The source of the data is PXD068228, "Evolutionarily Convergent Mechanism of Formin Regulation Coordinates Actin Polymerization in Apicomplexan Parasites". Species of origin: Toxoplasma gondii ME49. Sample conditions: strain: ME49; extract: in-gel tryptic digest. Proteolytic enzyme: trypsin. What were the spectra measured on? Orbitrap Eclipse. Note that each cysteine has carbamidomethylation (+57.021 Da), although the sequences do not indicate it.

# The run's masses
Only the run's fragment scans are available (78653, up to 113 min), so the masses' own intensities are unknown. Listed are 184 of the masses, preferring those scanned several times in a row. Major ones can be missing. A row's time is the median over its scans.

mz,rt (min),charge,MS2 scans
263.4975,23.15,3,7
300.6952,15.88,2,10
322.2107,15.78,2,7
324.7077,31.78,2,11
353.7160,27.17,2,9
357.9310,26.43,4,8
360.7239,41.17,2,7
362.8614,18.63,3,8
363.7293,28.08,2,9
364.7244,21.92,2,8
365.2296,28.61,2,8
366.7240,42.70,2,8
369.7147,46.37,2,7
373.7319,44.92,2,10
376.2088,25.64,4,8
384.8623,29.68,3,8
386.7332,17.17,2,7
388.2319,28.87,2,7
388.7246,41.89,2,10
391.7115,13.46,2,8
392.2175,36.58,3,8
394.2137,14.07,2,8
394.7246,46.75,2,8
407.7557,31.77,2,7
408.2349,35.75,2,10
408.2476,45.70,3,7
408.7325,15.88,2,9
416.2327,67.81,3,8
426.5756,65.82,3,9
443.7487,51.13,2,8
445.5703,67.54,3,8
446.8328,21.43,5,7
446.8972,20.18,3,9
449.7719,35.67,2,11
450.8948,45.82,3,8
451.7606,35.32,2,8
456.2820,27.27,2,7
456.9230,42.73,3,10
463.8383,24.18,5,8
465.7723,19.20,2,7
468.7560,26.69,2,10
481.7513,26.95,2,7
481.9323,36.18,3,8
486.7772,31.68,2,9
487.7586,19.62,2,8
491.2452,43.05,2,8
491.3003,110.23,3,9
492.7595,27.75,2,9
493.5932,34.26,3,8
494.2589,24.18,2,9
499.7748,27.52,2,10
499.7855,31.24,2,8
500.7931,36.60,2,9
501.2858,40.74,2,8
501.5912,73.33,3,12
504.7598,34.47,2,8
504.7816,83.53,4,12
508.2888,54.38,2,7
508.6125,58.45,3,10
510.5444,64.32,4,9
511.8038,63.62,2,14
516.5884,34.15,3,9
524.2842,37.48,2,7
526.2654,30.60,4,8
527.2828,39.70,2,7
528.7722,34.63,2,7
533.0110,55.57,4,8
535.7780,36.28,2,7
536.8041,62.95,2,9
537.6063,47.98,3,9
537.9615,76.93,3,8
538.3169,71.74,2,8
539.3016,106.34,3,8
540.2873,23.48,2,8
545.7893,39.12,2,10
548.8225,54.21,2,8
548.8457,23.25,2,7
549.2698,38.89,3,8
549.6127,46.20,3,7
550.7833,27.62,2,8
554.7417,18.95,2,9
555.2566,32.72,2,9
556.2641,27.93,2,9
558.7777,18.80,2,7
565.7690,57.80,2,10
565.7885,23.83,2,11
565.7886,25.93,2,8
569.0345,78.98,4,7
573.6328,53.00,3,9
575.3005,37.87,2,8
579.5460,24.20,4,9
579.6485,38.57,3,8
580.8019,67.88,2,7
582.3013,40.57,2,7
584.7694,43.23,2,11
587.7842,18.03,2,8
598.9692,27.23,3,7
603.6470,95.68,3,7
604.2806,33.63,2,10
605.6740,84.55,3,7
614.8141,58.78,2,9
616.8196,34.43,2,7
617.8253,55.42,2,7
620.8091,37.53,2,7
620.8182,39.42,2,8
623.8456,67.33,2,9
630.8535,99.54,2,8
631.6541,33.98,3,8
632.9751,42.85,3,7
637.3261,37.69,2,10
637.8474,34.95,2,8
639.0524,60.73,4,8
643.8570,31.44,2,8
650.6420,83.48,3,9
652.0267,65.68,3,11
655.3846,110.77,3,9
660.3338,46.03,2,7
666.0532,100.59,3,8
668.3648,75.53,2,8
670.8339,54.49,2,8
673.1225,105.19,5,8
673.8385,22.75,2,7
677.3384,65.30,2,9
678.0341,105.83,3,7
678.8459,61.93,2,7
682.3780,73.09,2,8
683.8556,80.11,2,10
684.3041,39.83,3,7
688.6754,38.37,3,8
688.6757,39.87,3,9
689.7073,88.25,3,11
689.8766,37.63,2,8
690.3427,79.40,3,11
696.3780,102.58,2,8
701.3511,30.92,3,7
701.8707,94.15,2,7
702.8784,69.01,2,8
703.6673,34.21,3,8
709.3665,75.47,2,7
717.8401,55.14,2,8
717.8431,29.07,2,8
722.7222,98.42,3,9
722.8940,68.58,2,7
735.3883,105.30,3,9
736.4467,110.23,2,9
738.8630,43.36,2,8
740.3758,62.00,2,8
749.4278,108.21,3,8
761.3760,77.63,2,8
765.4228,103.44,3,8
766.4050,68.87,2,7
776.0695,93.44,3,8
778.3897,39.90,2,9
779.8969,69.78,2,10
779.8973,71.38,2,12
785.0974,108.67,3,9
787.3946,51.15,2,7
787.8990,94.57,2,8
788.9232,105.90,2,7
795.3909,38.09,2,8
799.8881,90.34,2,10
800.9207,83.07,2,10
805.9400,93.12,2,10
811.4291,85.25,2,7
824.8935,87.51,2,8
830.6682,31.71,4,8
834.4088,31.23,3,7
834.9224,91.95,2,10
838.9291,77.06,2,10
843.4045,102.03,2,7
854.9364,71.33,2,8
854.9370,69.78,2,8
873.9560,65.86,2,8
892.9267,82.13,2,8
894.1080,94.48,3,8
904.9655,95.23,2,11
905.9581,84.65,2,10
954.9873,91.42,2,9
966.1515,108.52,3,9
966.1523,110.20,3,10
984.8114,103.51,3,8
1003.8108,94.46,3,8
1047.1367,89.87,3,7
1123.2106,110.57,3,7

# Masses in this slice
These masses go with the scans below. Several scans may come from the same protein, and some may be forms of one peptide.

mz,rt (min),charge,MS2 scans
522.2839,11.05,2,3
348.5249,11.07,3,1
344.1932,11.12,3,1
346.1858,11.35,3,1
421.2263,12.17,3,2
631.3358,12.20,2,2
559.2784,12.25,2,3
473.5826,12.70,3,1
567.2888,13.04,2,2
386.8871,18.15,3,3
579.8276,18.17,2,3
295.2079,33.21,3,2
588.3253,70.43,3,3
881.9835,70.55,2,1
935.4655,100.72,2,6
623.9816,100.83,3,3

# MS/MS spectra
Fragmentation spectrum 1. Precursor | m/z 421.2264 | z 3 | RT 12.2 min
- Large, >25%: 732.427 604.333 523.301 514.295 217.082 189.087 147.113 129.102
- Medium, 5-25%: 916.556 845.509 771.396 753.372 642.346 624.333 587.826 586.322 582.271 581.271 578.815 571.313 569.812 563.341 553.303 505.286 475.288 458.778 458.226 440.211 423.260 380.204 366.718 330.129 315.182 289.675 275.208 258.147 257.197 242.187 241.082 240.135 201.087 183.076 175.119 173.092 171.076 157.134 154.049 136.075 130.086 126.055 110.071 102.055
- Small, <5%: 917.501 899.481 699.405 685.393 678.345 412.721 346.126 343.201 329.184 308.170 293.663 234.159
Assigned peaks:
* 147.113 = y1+ +K
* 275.208 = y2+ +K
* 475.288 = y4+ +AE
* 604.333 = y5+ +E
* 732.427 = y6+ +K
* 366.718 = y6++
* 845.509 = y7+ +L
* 423.260 = y7++
* 916.556 = y8+ +A
* 458.778 = y8++
* 523.301 = y9++ +E
* 587.826 = y10++ +E
* 217.082 = b2+ +SE
* 346.126 = b3+ +E
* 129.102 = y1-H2O+
* 130.086 = y1-NH3+
* 257.197 = y2-H2O+
* 586.322 = y5-H2O+
* 293.663 = y5-H2O++
* 514.295 = y9-H2O++
* 578.815 = y10-H2O++
* 189.087 = a2+
* 173.092 = EA-CO internal
* 183.076 = EA-H2O internal
* 201.087 = EA internal
* 240.135 = KE-H2O internal
* 242.187 = LK internal
* 258.147 = KE internal
* 329.184 = KEA internal
* 330.129 = EEA internal
* 458.226 = KEAE internal
* 102.055 = Imm-E
Call: SEEALKEAEKK [99%]

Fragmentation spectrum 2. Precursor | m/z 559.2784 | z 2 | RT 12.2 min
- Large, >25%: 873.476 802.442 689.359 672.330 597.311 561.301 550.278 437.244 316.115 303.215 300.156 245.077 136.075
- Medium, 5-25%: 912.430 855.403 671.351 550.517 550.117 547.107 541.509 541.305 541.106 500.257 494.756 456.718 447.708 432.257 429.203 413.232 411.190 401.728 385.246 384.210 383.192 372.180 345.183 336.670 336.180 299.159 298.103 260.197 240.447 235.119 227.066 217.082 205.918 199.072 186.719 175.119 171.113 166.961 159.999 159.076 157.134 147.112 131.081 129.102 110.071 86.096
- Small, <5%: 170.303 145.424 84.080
Assigned peaks:
* 175.119 = y1+ +R
* 303.215 = y2+ +K
* 432.257 = y3+ +E
* 561.301 = y4+ +E
* 689.359 = y5+ +Q
* 345.183 = y5++
* 802.442 = y6+ +L
* 401.728 = y6++
* 873.476 = y7+ +A
* 437.244 = y7++
* 494.756 = y8++ +D
* 245.077 = b2+ +ED
* 316.115 = b3+ +A
* 429.203 = b4+ +L
* 671.351 = y5-H2O+
* 672.330 = y5-NH3+
* 336.180 = y5-H2O++
* 336.670 = y5-NH3++
* 227.066 = b2-H2O+
* 298.103 = b3-H2O+
* 411.190 = b4-H2O+
* 217.082 = a2+
* 550.278 = prec-H2O++
* 300.156 = DAL internal
* 84.080 = Imm-K-NH3
* 86.096 = Imm-L/I
Call: EDALQEEKR [99%]

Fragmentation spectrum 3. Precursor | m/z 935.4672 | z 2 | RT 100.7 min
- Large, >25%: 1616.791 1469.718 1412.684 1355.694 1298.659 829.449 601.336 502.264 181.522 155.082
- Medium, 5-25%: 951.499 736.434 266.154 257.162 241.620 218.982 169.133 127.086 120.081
Assigned peaks:
* 502.264 = y4+
* 601.336 = y5+ +V
* 829.449 = y7+ +EV
* 1298.659 = y10+ +PWW
* 1355.694 = y11+ +G
* 1412.684 = y12+ +G
* 1469.718 = y13+ +G
* 1616.791 = y14+ +F
* 155.082 = b2+ +GP
* 127.086 = a2+
* 120.081 = Imm-F
Call: GPVFGGGPWWEVVPETR [99%]

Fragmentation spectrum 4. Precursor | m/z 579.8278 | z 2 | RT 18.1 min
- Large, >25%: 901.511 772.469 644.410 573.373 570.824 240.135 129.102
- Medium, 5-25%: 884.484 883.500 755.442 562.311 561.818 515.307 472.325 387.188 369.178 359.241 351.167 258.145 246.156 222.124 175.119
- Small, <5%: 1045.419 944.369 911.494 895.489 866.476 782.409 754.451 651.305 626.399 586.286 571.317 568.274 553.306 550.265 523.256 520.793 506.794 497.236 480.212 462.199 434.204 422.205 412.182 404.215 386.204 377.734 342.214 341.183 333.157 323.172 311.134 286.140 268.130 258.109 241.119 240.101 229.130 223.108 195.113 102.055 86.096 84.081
Assigned peaks:
* 175.119 = y1+ +R
* 246.156 = y2+ +A
* 359.241 = y3+ +L
* 472.325 = y4+ +L
* 573.373 = y5+ +T
* 644.410 = y6+ +A
* 772.469 = y7+ +Q
* 901.511 = y8+ +E
* 515.307 = y9++ +K
* 258.145 = b2+ +EK
* 387.188 = b3+ +E
* 586.286 = b5+ +QA
* 229.130 = y2-NH3+
* 342.214 = y3-NH3+
* 626.399 = y6-H2O+
* 755.442 = y7-NH3+
* 377.734 = y7-H2O++
* 883.500 = y8-H2O+
* 884.484 = y8-NH3+
* 506.794 = y9-NH3++
* 240.135 = b2-H2O+
* 241.119 = b2-NH3+
* 369.178 = b3-H2O+
* 497.236 = b4-H2O+
* 568.274 = b5-H2O+
* 782.409 = b7-H2O+
* 895.489 = b8-H2O+
* 102.055 = a1+
* 570.824 = prec-H2O++
* 571.317 = prec-NH3++
* 258.109 = EQ internal
* 386.204 = KEQ internal
* 84.081 = Imm-K-NH3
* 86.096 = Imm-L/I
Call: EKEQATLLAR [99%]

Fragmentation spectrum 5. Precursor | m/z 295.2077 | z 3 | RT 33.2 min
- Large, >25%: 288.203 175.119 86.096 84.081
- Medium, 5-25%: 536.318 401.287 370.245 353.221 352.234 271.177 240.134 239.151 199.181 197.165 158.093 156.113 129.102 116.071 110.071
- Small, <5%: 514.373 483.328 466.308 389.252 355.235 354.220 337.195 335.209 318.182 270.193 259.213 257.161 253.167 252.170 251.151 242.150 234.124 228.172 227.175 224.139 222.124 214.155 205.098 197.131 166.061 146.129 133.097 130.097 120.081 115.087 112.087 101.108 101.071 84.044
Assigned peaks:
* 175.119 = y1+ +R
* 288.203 = y2+ +L
* 401.287 = y3+ +I
* 514.373 = y4+ +L
* 257.161 = b2+ +KQ
* 370.245 = b3+ +L
* 483.328 = b4+ +L
* 158.093 = y1-NH3+
* 270.193 = y2-H2O+
* 271.177 = y2-NH3+
* 239.151 = b2-H2O+
* 240.134 = b2-NH3+
* 120.081 = b2-H2O++
* 352.234 = b3-H2O+
* 353.221 = b3-NH3+
* 466.308 = b4-NH3+
* 101.108 = a1+
* 199.181 = LL-CO internal
* 214.155 = QL-CO internal
* 227.175 = LL internal
* 242.150 = QL internal
* 355.235 = QLL internal
* 84.044 = Imm-Q-NH3
* 84.081 = Imm-K-NH3
* 86.096 = Imm-L/I
* 101.071 = Imm-Q
* 112.087 = Imm-R-NH3
Call: KQLLILR [90%]

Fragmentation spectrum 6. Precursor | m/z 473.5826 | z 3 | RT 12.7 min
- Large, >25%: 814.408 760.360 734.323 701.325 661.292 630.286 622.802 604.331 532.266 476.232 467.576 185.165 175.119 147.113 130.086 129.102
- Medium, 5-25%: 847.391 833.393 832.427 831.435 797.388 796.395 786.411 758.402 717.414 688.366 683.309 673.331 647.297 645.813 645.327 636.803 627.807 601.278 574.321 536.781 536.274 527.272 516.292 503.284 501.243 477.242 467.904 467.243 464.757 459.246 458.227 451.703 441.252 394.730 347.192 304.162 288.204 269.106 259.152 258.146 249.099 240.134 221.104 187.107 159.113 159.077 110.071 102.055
Assigned peaks:
* 147.113 = y1+ +K
* 347.192 = y3+ +AE
* 476.232 = y4+ +E
* 604.331 = y5+ +K
* 717.414 = y6+ +L
* 394.730 = y7++ +A
* 459.246 = y8++ +E
* 645.327 = y11++ +RSE
* 501.243 = b4+
* 630.286 = b5+ +E
* 701.325 = b6+ +A
* 814.408 = b7+ +L
* 536.274 = b9++ +KE
* 129.102 = y1-H2O+
* 130.086 = y1-NH3+
* 258.146 = y2-H2O+
* 458.227 = y4-H2O+
* 683.309 = b6-H2O+
* 796.395 = b7-H2O+
* 797.388 = b7-NH3+
* 527.272 = b9-H2O++
* 627.807 = b11-NH3++
* 786.411 = a7+
* 467.243 = prec-H2O+++
* 467.576 = prec-NH3+++
* 102.055 = Imm-E
Call: QRSEEALKEAEK at M+1 [99%]

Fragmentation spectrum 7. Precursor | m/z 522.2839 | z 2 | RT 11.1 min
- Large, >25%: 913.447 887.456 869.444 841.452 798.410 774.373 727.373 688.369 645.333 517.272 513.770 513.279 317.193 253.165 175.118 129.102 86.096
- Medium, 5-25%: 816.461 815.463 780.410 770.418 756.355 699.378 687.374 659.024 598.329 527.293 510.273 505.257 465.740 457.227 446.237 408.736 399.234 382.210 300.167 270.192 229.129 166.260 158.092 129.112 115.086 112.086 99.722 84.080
Assigned peaks:
* 175.118 = y1+ +R
* 317.193 = y3+ +AA
* 446.237 = y4+ +E
* 517.272 = y5+ +A
* 645.333 = y6+ +Q
* 774.373 = y7+ +E
* 465.740 = y8++ +R
* 270.192 = b2+ +IR
* 399.234 = b3+ +E
* 527.293 = b4+ +Q
* 598.329 = b5+ +A
* 727.373 = b6+ +E
* 798.410 = b7+ +A
* 869.444 = b8+ +A
* 158.092 = y1-NH3+
* 229.129 = y2-NH3+
* 300.167 = y3-NH3+
* 756.355 = y7-H2O+
* 913.447 = y8-NH3+
* 457.227 = y8-NH3++
* 253.165 = b2-NH3+
* 382.210 = b3-NH3+
* 699.378 = a6+
* 770.418 = a7+
* 841.452 = a8+
* 513.279 = prec-H2O++
* 513.770 = prec-NH3++
* 86.096 = Imm-L/I
* 112.086 = Imm-R-NH3
* 129.112 = Imm-R
Call: IREQAEAAR [99%]

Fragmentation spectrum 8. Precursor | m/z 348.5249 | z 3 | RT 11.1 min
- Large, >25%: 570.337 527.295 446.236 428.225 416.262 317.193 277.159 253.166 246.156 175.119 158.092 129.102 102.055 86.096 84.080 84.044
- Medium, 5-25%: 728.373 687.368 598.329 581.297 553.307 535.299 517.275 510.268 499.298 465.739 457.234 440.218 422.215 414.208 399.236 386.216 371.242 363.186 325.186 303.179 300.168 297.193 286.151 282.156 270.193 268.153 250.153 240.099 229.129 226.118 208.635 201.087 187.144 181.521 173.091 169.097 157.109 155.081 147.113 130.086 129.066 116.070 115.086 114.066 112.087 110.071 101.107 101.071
The same neutral mass as scan 7, at another charge and at about the same time. The peaks in common include that scan's b3+, b4+, b5+, y1+, y3+, y4+, y5+ and y8++.
Assigned peaks:
* 175.119 = y1+ +R
* 246.156 = y2+ +A
* 317.193 = y3+ +A
* 446.236 = y4+ +E
* 517.275 = y5+ +A
* 465.739 = y8++ +REQ
* 270.193 = b2+ +IR
* 399.236 = b3+ +E
* 527.295 = b4+ +Q
* 598.329 = b5+ +A
* 157.109 = y1-H2O+
* 158.092 = y1-NH3+
* 229.129 = y2-NH3+
* 300.168 = y3-NH3+
* 428.225 = y4-H2O+
* 457.234 = y8-NH3++
* 253.166 = b2-NH3+
* 510.268 = b4-NH3+
* 371.242 = a3+
* 499.298 = a4+
* 570.337 = a5+
* 173.091 = AE-CO internal
* 201.087 = AE internal
* 286.151 = RE internal
* 414.208 = REQ internal
* 84.044 = Imm-E-H2O
* 86.096 = Imm-L/I
* 101.071 = Imm-Q
* 102.055 = Imm-E
* 112.087 = Imm-R-NH3
Call: IREQAEAAR [99%]

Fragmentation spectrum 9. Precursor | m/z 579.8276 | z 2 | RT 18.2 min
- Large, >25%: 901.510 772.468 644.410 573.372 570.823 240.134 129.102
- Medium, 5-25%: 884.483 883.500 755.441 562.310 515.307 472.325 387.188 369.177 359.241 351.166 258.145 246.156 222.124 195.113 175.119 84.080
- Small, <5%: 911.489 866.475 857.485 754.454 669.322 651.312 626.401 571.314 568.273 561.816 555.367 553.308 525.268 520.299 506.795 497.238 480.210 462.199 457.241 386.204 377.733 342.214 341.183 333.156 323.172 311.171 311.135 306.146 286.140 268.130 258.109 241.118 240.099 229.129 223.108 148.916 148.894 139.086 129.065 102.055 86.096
Same precursor as scan 4 and at about the same time. Shared peaks include that scan's y2+, y3+, y4+, y5+, y6+, y7+, y8+ and y9++.
Assigned peaks:
* 175.119 = y1+ +R
* 246.156 = y2+ +A
* 359.241 = y3+ +L
* 472.325 = y4+ +L
* 573.372 = y5+ +T
* 644.410 = y6+ +A
* 772.468 = y7+ +Q
* 901.510 = y8+ +E
* 515.307 = y9++ +K
* 258.145 = b2+ +EK
* 387.188 = b3+ +E
* 229.129 = y2-NH3+
* 342.214 = y3-NH3+
* 555.367 = y5-H2O+
* 626.401 = y6-H2O+
* 754.454 = y7-H2O+
* 755.441 = y7-NH3+
* 377.733 = y7-H2O++
* 883.500 = y8-H2O+
* 884.483 = y8-NH3+
* 506.795 = y9-NH3++
* 240.134 = b2-H2O+
* 241.118 = b2-NH3+
* 369.177 = b3-H2O+
* 497.238 = b4-H2O+
* 568.273 = b5-H2O+
* 669.322 = b6-H2O+
* 102.055 = a1+
* 570.823 = prec-H2O++
* 571.314 = prec-NH3++
* 240.099 = EQ-H2O internal
* 258.109 = EQ internal
* 386.204 = KEQ internal
* 457.241 = KEQA internal
* 84.080 = Imm-K-NH3
* 86.096 = Imm-L/I
Call: EKEQATLLAR [99%]

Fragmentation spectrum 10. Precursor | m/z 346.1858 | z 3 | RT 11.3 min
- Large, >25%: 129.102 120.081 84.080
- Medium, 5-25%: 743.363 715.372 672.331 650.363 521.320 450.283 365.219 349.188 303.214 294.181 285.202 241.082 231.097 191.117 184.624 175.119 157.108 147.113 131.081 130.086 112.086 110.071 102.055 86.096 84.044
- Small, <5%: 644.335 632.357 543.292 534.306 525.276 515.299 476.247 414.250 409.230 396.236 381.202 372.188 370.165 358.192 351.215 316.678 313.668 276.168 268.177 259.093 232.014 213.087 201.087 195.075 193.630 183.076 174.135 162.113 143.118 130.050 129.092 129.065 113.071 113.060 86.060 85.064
Assigned peaks:
* 147.113 = y1+ +K
* 294.181 = y2+ +F
* 365.219 = y3+ +A
* 285.202 = b2+ +RK
* 414.250 = b3+ +E
* 543.292 = b4+ +E
* 672.331 = b5+ +E
* 743.363 = b6+ +A
* 372.188 = b6++
* 129.102 = y1-H2O+
* 130.086 = y1-NH3+
* 276.168 = y2-H2O+
* 476.247 = y4-H2O+
* 268.177 = b2-NH3+
* 396.236 = b3-H2O+
* 525.276 = b4-H2O+
* 644.335 = a5+
* 715.372 = a6+
* 84.044 = Imm-E-H2O
* 84.080 = Imm-K-NH3
* 102.055 = Imm-E
* 112.086 = Imm-R-NH3
* 120.081 = Imm-F
Call: RKEEEAFK [99%]

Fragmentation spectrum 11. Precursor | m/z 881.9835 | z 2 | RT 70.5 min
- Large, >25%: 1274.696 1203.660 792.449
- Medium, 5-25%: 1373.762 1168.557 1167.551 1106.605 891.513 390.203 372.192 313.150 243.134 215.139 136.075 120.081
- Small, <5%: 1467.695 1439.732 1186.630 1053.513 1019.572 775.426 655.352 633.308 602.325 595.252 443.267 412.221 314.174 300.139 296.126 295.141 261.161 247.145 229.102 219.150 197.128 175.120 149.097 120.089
Assigned peaks:
* 175.120 = y1+ +R
* 792.449 = y8+
* 891.513 = y9+ +V
* 1019.572 = y10+ +Q
* 1106.605 = y11+ +S
* 1203.660 = y12+ +P
* 602.325 = y12++
* 1274.696 = y13+ +A
* 1373.762 = y14+ +V
* 243.134 = b2+ +EL
* 390.203 = b3+ +F
* 775.426 = y8-NH3+
* 1186.630 = y12-NH3+
* 372.192 = b3-H2O+
* 215.139 = a2+
* 197.128 = VP internal
* 219.150 = FV-CO internal
* 247.145 = FV internal
* 261.161 = LF internal
* 295.141 = PSQ-H2O internal
* 313.150 = PSQ internal
* 412.221 = PSQV internal
* 120.081 = Imm-F
Call: ELFVAPSQVPGAAAHLR [99%]

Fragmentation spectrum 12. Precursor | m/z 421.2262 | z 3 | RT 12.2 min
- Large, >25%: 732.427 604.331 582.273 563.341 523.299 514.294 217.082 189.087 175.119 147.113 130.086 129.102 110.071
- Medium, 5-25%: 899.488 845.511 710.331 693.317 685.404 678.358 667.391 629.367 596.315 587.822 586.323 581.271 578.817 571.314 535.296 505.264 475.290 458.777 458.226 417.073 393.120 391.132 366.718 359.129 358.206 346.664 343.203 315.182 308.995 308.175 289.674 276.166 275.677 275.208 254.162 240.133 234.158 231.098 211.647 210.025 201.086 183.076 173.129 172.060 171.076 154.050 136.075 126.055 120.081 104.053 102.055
Same precursor as scan 1 and at about the same time. Recurring here: that scan's y4+, y5+, y6+, y6++, y7+, y8++, y9++ and y10++.
Assigned peaks:
* 147.113 = y1+ +K
* 275.208 = y2+ +K
* 475.290 = y4+ +AE
* 604.331 = y5+ +E
* 732.427 = y6+ +K
* 366.718 = y6++
* 845.511 = y7+ +L
* 458.777 = y8++ +A
* 523.299 = y9++ +E
* 587.822 = y10++ +E
* 217.082 = b2+ +SE
* 129.102 = y1-H2O+
* 130.086 = y1-NH3+
* 586.323 = y5-H2O+
* 358.206 = y6-NH3++
* 514.294 = y9-H2O++
* 578.817 = y10-H2O++
* 189.087 = a2+
* 458.226 = KEAE internal
* 102.055 = Imm-E
Call: SEEALKEAEKK [99%]

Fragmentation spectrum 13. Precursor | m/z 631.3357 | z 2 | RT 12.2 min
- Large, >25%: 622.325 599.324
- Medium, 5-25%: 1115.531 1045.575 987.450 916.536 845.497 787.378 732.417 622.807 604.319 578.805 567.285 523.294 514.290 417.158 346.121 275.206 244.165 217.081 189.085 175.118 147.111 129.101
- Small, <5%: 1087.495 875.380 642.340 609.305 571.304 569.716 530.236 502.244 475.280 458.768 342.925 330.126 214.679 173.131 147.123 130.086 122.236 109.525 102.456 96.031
The same neutral mass as scan 12, at another charge and at about the same time. Recurring here: that scan's y1+, y2+, y4+, y5+, y6+, y7+, y8++ and y9++.
Assigned peaks:
* 147.111 = y1+ +K
* 275.206 = y2+ +K
* 475.280 = y4+ +AE
* 604.319 = y5+ +E
* 732.417 = y6+ +K
* 845.497 = y7+ +L
* 916.536 = y8+ +A
* 458.768 = y8++
* 1045.575 = y9+ +E
* 523.294 = y9++
* 217.081 = b2+ +SE
* 346.121 = b3+ +E
* 417.158 = b4+ +A
* 530.236 = b5+ +L
* 787.378 = b7+ +KE
* 987.450 = b9+ +AE
* 1115.531 = b10+ +K
* 129.101 = y1-H2O+
* 130.086 = y1-NH3+
* 514.290 = y9-H2O++
* 578.805 = y10-H2O++
* 189.085 = a2+
* 502.244 = a5+
* 622.325 = prec-H2O++
* 622.807 = prec-NH3++
* 330.126 = EEA internal
Call: SEEALKEAEKK [99%]

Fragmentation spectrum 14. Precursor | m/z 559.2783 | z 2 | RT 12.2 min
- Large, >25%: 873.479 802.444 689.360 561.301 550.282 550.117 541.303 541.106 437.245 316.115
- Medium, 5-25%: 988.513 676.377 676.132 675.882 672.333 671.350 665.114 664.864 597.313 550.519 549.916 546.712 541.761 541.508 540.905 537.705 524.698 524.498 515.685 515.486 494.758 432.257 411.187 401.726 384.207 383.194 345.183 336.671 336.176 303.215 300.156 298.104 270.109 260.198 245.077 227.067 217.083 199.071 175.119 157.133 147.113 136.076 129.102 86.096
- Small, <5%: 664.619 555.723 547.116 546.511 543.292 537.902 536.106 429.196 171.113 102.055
Same precursor as scan 2 and at about the same time. Shared peaks include scan 2's y4+, y5+, y5++, y6+, y6++, y7+, y7++ and y8++.
Assigned peaks:
* 175.119 = y1+ +R
* 303.215 = y2+ +K
* 432.257 = y3+ +E
* 561.301 = y4+ +E
* 689.360 = y5+ +Q
* 345.183 = y5++
* 802.444 = y6+ +L
* 401.726 = y6++
* 873.479 = y7+ +A
* 437.245 = y7++
* 988.513 = y8+ +D
* 494.758 = y8++
* 245.077 = b2+ +ED
* 316.115 = b3+ +A
* 429.196 = b4+ +L
* 543.292 = y4-H2O+
* 671.350 = y5-H2O+
* 672.333 = y5-NH3+
* 336.176 = y5-H2O++
* 336.671 = y5-NH3++
* 227.067 = b2-H2O+
* 298.104 = b3-H2O+
* 411.187 = b4-H2O+
* 102.055 = a1+
* 217.083 = a2+
* 300.156 = DAL internal
* 86.096 = Imm-L/I
Call: EDALQEEKR [99%]

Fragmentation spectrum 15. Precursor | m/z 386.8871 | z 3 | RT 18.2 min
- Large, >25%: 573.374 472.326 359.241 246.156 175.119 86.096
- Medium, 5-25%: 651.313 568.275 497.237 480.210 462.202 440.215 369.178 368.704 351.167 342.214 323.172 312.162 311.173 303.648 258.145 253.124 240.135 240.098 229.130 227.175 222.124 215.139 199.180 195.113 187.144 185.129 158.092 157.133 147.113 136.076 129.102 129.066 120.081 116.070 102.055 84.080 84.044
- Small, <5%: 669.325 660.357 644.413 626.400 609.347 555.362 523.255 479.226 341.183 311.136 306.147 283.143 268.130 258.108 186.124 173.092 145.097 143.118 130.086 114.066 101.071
The same neutral mass as scan 9, in a different charge state and at about the same time. Recurring here: that scan's b2+, y1+, y2+, y3+, y4+, y5+ and y6+.
Assigned peaks:
* 175.119 = y1+ +R
* 246.156 = y2+ +A
* 359.241 = y3+ +L
* 472.326 = y4+ +L
* 573.374 = y5+ +T
* 644.413 = y6+ +A
* 258.145 = b2+ +EK
* 158.092 = y1-NH3+
* 229.130 = y2-NH3+
* 342.214 = y3-NH3+
* 555.362 = y5-H2O+
* 626.400 = y6-H2O+
* 240.135 = b2-H2O+
* 369.178 = b3-H2O+
* 497.237 = b4-H2O+
* 568.275 = b5-H2O+
* 669.325 = b6-H2O+
* 102.055 = a1+
* 145.097 = AT-CO internal
* 157.133 = LA-CO internal
* 173.092 = AT internal
* 185.129 = LA internal
* 187.144 = TL-CO internal
* 199.180 = LL-CO internal
* 215.139 = TL internal
* 227.175 = LL internal
* 240.098 = EQ-H2O internal
* 258.108 = EQ internal
* 84.044 = Imm-E-H2O
* 84.080 = Imm-K-NH3
* 86.096 = Imm-L/I
* 101.071 = Imm-Q
Call: EKEQATLLAR [99%]

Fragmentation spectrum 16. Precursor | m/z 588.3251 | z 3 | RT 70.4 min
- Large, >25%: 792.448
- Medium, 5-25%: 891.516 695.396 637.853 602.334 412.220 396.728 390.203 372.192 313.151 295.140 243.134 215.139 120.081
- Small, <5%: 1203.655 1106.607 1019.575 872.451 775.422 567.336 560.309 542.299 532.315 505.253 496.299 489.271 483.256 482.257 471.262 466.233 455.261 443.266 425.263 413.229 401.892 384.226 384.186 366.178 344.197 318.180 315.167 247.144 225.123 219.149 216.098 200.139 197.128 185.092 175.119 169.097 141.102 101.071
The same neutral mass as scan 11, in a different charge state and at about the same time. The peaks in common include scan 11's b3+, y1+, y8+, y9+, y10+, y11+, y12+ and y12++.
Assigned peaks:
* 175.119 = y1+ +R
* 425.263 = y3+ +HL
* 496.299 = y4+ +A
* 567.336 = y5+ +A
* 695.396 = y7+ +GA
* 792.448 = y8+ +P
* 396.728 = y8++
* 891.516 = y9+ +V
* 1019.575 = y10+ +Q
* 1106.607 = y11+ +S
* 1203.655 = y12+ +P
* 602.334 = y12++
* 637.853 = y13++ +A
* 243.134 = b2+ +EL
* 390.203 = b3+ +F
* 489.271 = b4+ +V
* 560.309 = b5+ +A
* 872.451 = b8+ +PSQ
* 775.422 = y8-NH3+
* 225.123 = b2-H2O+
* 372.192 = b3-H2O+
* 471.262 = b4-H2O+
* 542.299 = b5-H2O+
* 215.139 = a2+
* 532.315 = a5+
* 141.102 = AP-CO internal
* 169.097 = AP internal
* 185.092 = PS internal
* 197.128 = VP internal
* 216.098 = SQ internal
* 219.149 = FV-CO internal
* 247.144 = FV internal
* 295.140 = PSQ-H2O internal
* 313.151 = PSQ internal
* 315.167 = SQV internal
* 318.180 = FVA internal
* 384.186 = APSQ internal
* 412.220 = PSQV internal
* 505.253 = PGAAAH internal
* 101.071 = Imm-Q
* 120.081 = Imm-F
Call: ELFVAPSQVPGAAAHLR [99%]

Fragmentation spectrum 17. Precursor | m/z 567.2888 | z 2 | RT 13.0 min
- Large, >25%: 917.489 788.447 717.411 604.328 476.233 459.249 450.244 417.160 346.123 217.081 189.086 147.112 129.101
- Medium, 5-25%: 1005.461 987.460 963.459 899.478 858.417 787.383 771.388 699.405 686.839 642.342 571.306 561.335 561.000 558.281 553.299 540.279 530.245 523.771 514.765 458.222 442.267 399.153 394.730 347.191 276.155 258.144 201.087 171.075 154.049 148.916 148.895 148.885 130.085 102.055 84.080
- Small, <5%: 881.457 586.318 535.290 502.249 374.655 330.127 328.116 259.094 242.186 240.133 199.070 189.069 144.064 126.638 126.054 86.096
Compared with scan 12, this peptide measures about 128.09 Da lighter. Shared peaks include that scan's b2+ and y1+. Moved by the same mass, divided by the ion's charge: scan 12's y4+ to 347.191 (y3+ here), y5+ to 476.233 (y4+ here), y6+ to 604.328 (y5+ here), y7+ to 717.411 (y6+ here), y8++ to 394.730 (y7++ here).
Assigned peaks:
* 147.112 = y1+ +K
* 276.155 = y2+ +E
* 347.191 = y3+ +A
* 476.233 = y4+ +E
* 604.328 = y5+ +K
* 717.411 = y6+ +L
* 788.447 = y7+ +A
* 394.730 = y7++
* 917.489 = y8+ +E
* 459.249 = y8++
* 523.771 = y9++ +E
* 217.081 = b2+ +SE
* 346.123 = b3+ +E
* 417.160 = b4+ +A
* 530.245 = b5+ +L
* 787.383 = b7+ +KE
* 858.417 = b8+ +A
* 987.460 = b9+ +E
* 129.101 = y1-H2O+
* 130.085 = y1-NH3+
* 258.144 = y2-H2O+
* 458.222 = y4-H2O+
* 586.318 = y5-H2O+
* 699.405 = y6-H2O+
* 899.478 = y8-H2O+
* 450.244 = y8-H2O++
* 514.765 = y9-H2O++
* 199.070 = b2-H2O+
* 328.116 = b3-H2O+
* 399.153 = b4-H2O+
* 189.086 = a2+
* 502.249 = a5+
* 558.281 = prec-H2O++
* 201.087 = EA internal
* 242.186 = LK internal
* 259.094 = EE internal
* 330.127 = EEA internal
* 442.267 = EALK internal
* 84.080 = Imm-K-NH3
* 86.096 = Imm-L/I
* 102.055 = Imm-E
Call: SEEALKEAEK [99%]

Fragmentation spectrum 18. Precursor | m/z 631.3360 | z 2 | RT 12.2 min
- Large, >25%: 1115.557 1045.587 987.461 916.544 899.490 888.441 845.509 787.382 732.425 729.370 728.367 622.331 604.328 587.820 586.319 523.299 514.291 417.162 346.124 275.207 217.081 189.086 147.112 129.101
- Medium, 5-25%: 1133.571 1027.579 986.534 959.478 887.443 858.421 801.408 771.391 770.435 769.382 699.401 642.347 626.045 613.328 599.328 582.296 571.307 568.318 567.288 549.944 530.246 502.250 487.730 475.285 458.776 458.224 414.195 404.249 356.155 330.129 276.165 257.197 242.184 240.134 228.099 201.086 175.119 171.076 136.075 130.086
Same neutral mass as scan 1, in a different charge state and at about the same time. The peaks in common include scan 1's y4+, y5+, y6+, y7+, y8+, y8++, y9++ and y10++.
Assigned peaks:
* 147.112 = y1+ +K
* 275.207 = y2+ +K
* 404.249 = y3+ +E
* 475.285 = y4+ +A
* 604.328 = y5+ +E
* 732.425 = y6+ +K
* 845.509 = y7+ +L
* 916.544 = y8+ +A
* 458.776 = y8++
* 1045.587 = y9+ +E
* 523.299 = y9++
* 587.820 = y10++ +E
* 217.081 = b2+ +SE
* 346.124 = b3+ +E
* 417.162 = b4+ +A
* 530.246 = b5+ +L
* 787.382 = b7+ +KE
* 858.421 = b8+ +A
* 987.461 = b9+ +E
* 1115.557 = b10+ +K
* 129.101 = y1-H2O+
* 130.086 = y1-NH3+
* 257.197 = y2-H2O+
* 586.319 = y5-H2O+
* 1027.579 = y9-H2O+
* 514.291 = y9-H2O++
* 189.086 = a2+
* 502.250 = a5+
* 622.331 = prec-H2O++
* 201.086 = EA internal
* 242.184 = LK internal
* 330.129 = EEA internal
* 458.224 = KEAE internal
Call: SEEALKEAEKK [99%]

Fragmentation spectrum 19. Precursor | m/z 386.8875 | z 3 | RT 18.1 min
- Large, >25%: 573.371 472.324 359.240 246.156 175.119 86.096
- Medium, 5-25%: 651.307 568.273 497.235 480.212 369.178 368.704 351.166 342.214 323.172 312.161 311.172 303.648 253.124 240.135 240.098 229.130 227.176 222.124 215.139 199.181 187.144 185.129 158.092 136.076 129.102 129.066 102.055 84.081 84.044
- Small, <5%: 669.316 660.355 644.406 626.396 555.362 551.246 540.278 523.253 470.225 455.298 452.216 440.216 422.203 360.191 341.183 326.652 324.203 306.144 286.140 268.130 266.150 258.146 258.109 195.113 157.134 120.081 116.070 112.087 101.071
Same neutral mass as scan 9, in a different charge state and at about the same time. Recurring here: that scan's b2+, y1+, y2+, y3+, y4+, y5+ and y6+.
Assigned peaks:
* 175.119 = y1+ +R
* 246.156 = y2+ +A
* 359.240 = y3+ +L
* 472.324 = y4+ +L
* 573.371 = y5+ +T
* 644.406 = y6+ +A
* 258.146 = b2+ +EK
* 158.092 = y1-NH3+
* 229.130 = y2-NH3+
* 342.214 = y3-NH3+
* 455.298 = y4-NH3+
* 555.362 = y5-H2O+
* 626.396 = y6-H2O+
* 240.135 = b2-H2O+
* 369.178 = b3-H2O+
* 497.235 = b4-H2O+
* 568.273 = b5-H2O+
* 669.316 = b6-H2O+
* 102.055 = a1+
* 157.134 = LA-CO internal
* 185.129 = LA internal
* 187.144 = TL-CO internal
* 199.181 = LL-CO internal
* 215.139 = TL internal
* 227.176 = LL internal
* 240.098 = EQ-H2O internal
* 258.109 = EQ internal
* 84.044 = Imm-E-H2O
* 84.081 = Imm-K-NH3
* 86.096 = Imm-L/I
* 101.071 = Imm-Q
* 112.087 = Imm-R-NH3
Call: EKEQATLLAR [99%]

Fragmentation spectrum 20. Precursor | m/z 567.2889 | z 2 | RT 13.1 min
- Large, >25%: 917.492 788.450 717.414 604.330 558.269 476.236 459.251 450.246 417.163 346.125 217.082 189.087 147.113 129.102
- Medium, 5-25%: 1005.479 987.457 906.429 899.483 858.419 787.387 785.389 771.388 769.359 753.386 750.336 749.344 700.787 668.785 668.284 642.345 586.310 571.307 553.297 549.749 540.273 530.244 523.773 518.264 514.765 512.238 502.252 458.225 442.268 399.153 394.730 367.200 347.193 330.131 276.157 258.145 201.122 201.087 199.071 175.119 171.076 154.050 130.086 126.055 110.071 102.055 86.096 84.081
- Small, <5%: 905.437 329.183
The same precursor as scan 17 and at about the same time. The peaks in common include that scan's y4+, y5+, y6+, y7+, y7++, y8+, y8++ and y9++.
Assigned peaks:
* 147.113 = y1+ +K
* 276.157 = y2+ +E
* 347.193 = y3+ +A
* 476.236 = y4+ +E
* 604.330 = y5+ +K
* 717.414 = y6+ +L
* 788.450 = y7+ +A
* 394.730 = y7++
* 917.492 = y8+ +E
* 459.251 = y8++
* 523.773 = y9++ +E
* 217.082 = b2+ +SE
* 346.125 = b3+ +E
* 417.163 = b4+ +A
* 530.244 = b5+ +L
* 787.387 = b7+ +KE
* 858.419 = b8+ +A
* 987.457 = b9+ +E
* 129.102 = y1-H2O+
* 130.086 = y1-NH3+
* 258.145 = y2-H2O+
* 329.183 = y3-H2O+
* 458.225 = y4-H2O+
* 899.483 = y8-H2O+
* 450.246 = y8-H2O++
* 514.765 = y9-H2O++
* 199.071 = b2-H2O+
* 399.153 = b4-H2O+
* 512.238 = b5-H2O+
* 189.087 = a2+
* 502.252 = a5+
* 201.087 = EA internal
* 330.131 = EEA internal
* 442.268 = EALK internal
* 84.081 = Imm-K-NH3
* 86.096 = Imm-L/I
* 102.055 = Imm-E
Call: SEEALKEAEK [99%]

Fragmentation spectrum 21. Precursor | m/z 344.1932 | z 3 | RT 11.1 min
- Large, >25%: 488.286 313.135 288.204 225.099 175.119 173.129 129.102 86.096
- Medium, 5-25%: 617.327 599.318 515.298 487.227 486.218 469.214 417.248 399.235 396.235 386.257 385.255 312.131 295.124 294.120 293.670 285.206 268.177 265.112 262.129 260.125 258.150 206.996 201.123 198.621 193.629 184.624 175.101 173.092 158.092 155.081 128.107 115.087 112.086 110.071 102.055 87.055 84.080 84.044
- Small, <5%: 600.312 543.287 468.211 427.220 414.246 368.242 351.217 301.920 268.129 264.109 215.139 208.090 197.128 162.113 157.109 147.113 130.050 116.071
Assigned peaks:
* 175.119 = y1+ +R
* 288.204 = y2+ +I
* 417.248 = y3+ +E
* 488.286 = y4+ +A
* 617.327 = y5+ +E
* 285.206 = b2+ +RK
* 414.246 = b3+ +E
* 543.287 = b4+ +E
* 157.109 = y1-H2O+
* 158.092 = y1-NH3+
* 399.235 = y3-H2O+
* 599.318 = y5-H2O+
* 268.177 = b2-NH3+
* 396.235 = b3-H2O+
* 198.621 = b3-H2O++
* 386.257 = a3+
* 515.298 = a4+
* 84.044 = Imm-E-H2O
* 84.080 = Imm-K-NH3
* 86.096 = Imm-L/I
* 102.055 = Imm-E
* 112.086 = Imm-R-NH3
Call: RKEEAEIR [99%]

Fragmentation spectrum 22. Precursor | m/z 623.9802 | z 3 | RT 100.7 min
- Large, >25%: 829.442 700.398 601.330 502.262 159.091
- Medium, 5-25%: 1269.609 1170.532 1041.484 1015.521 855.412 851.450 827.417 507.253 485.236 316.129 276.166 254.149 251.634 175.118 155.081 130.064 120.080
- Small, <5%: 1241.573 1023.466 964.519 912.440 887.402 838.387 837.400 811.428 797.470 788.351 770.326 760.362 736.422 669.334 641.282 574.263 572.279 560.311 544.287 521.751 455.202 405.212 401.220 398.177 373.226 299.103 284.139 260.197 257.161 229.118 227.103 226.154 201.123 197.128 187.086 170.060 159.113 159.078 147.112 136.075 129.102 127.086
Same neutral mass as scan 3, in a different charge state and at about the same time. Shared peaks include that scan's b2+, y4+, y5+ and y7+.
Assigned peaks:
* 175.118 = y1+ +R
* 276.166 = y2+ +T
* 405.212 = y3+ +E
* 502.262 = y4+ +P
* 251.634 = y4++
* 601.330 = y5+ +V
* 700.398 = y6+ +V
* 829.442 = y7+ +E
* 1015.521 = y8+ +W
* 155.081 = b2+ +GP
* 254.149 = b3+ +V
* 401.220 = b4+ +F
* 572.279 = b7+ +GGG
* 669.334 = b8+ +P
* 855.412 = b9+ +W
* 1041.484 = b10+ +W
* 1170.532 = b11+ +E
* 1269.609 = b12+ +V
* 485.236 = y4-NH3+
* 811.428 = y7-H2O+
* 837.400 = b9-H2O+
* 127.086 = a2+
* 226.154 = a3+
* 544.287 = a7+
* 827.417 = a9+
* 197.128 = PV internal
* 201.123 = EV-CO internal
* 227.103 = PE internal
* 229.118 = EV internal
* 284.139 = PW internal
* 316.129 = WE internal
* 120.080 = Imm-F
* 159.091 = Imm-W
Call: GPVFGGGPWWEVVPETR [99%]

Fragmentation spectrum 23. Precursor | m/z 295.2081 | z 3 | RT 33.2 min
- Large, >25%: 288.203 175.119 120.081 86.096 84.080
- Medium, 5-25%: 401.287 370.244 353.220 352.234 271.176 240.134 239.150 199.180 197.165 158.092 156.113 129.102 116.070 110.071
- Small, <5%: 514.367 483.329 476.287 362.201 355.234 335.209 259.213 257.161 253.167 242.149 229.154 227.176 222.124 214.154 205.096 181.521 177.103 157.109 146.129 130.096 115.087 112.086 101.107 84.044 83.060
The same precursor as scan 5 and at about the same time. The peaks in common include that scan's b2+, b3+, b4+, y1+, y2+, y3+ and y4+.
Assigned peaks:
* 175.119 = y1+ +R
* 288.203 = y2+ +L
* 401.287 = y3+ +I
* 514.367 = y4+ +L
* 257.161 = b2+ +KQ
* 370.244 = b3+ +L
* 483.329 = b4+ +L
* 157.109 = y1-H2O+
* 158.092 = y1-NH3+
* 271.176 = y2-NH3+
* 239.150 = b2-H2O+
* 240.134 = b2-NH3+
* 120.081 = b2-H2O++
* 352.234 = b3-H2O+
* 353.220 = b3-NH3+
* 101.107 = a1+
* 199.180 = LL-CO internal
* 214.154 = QL-CO internal
* 227.176 = LL internal
* 242.149 = QL internal
* 355.234 = QLL internal
* 84.044 = Imm-Q-NH3
* 84.080 = Imm-K-NH3
* 86.096 = Imm-L/I
* 112.086 = Imm-R-NH3
Call: KQLLILR [85%]

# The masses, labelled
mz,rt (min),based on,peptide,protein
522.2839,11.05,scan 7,IREQAEAAR,ROP14
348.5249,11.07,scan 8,IREQAEAAR,ROP14
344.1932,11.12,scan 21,RKEEAEIR,ROP14
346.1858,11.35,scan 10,RKEEEAFK,ROP14
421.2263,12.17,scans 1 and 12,SEEALKEAEKK,ROP14
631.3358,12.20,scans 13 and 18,SEEALKEAEKK,ROP14
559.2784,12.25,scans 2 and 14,EDALQEEKR,ROP14
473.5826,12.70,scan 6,QRSEEALKEAEK at M+1,ROP14
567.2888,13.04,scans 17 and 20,SEEALKEAEK,ROP14
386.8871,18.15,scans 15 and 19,EKEQATLLAR,ROP14
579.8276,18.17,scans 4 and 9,EKEQATLLAR,ROP14
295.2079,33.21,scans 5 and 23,KQLLILR,ROP14
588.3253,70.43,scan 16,ELFVAPSQVPGAAAHLR,ROP14
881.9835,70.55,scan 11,ELFVAPSQVPGAAAHLR,ROP14
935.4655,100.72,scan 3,GPVFGGGPWWEVVPETR,ROP14
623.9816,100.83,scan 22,GPVFGGGPWWEVVPETR,ROP14

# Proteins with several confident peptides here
- Scans 1, 2, 3, 4, 5, 6, 7, 8, 9, 10, 11, 12, 13, 14, 15, 16, 17, 18, 19, 20, 21, 22 and 23: 11 peptides of Rhoptry protein ROP14 (ROP14, A0A125YXB1). These scans cover residues 758-798, 810-825, 863-871, 924-946 and 960-968 of its 1061 residues.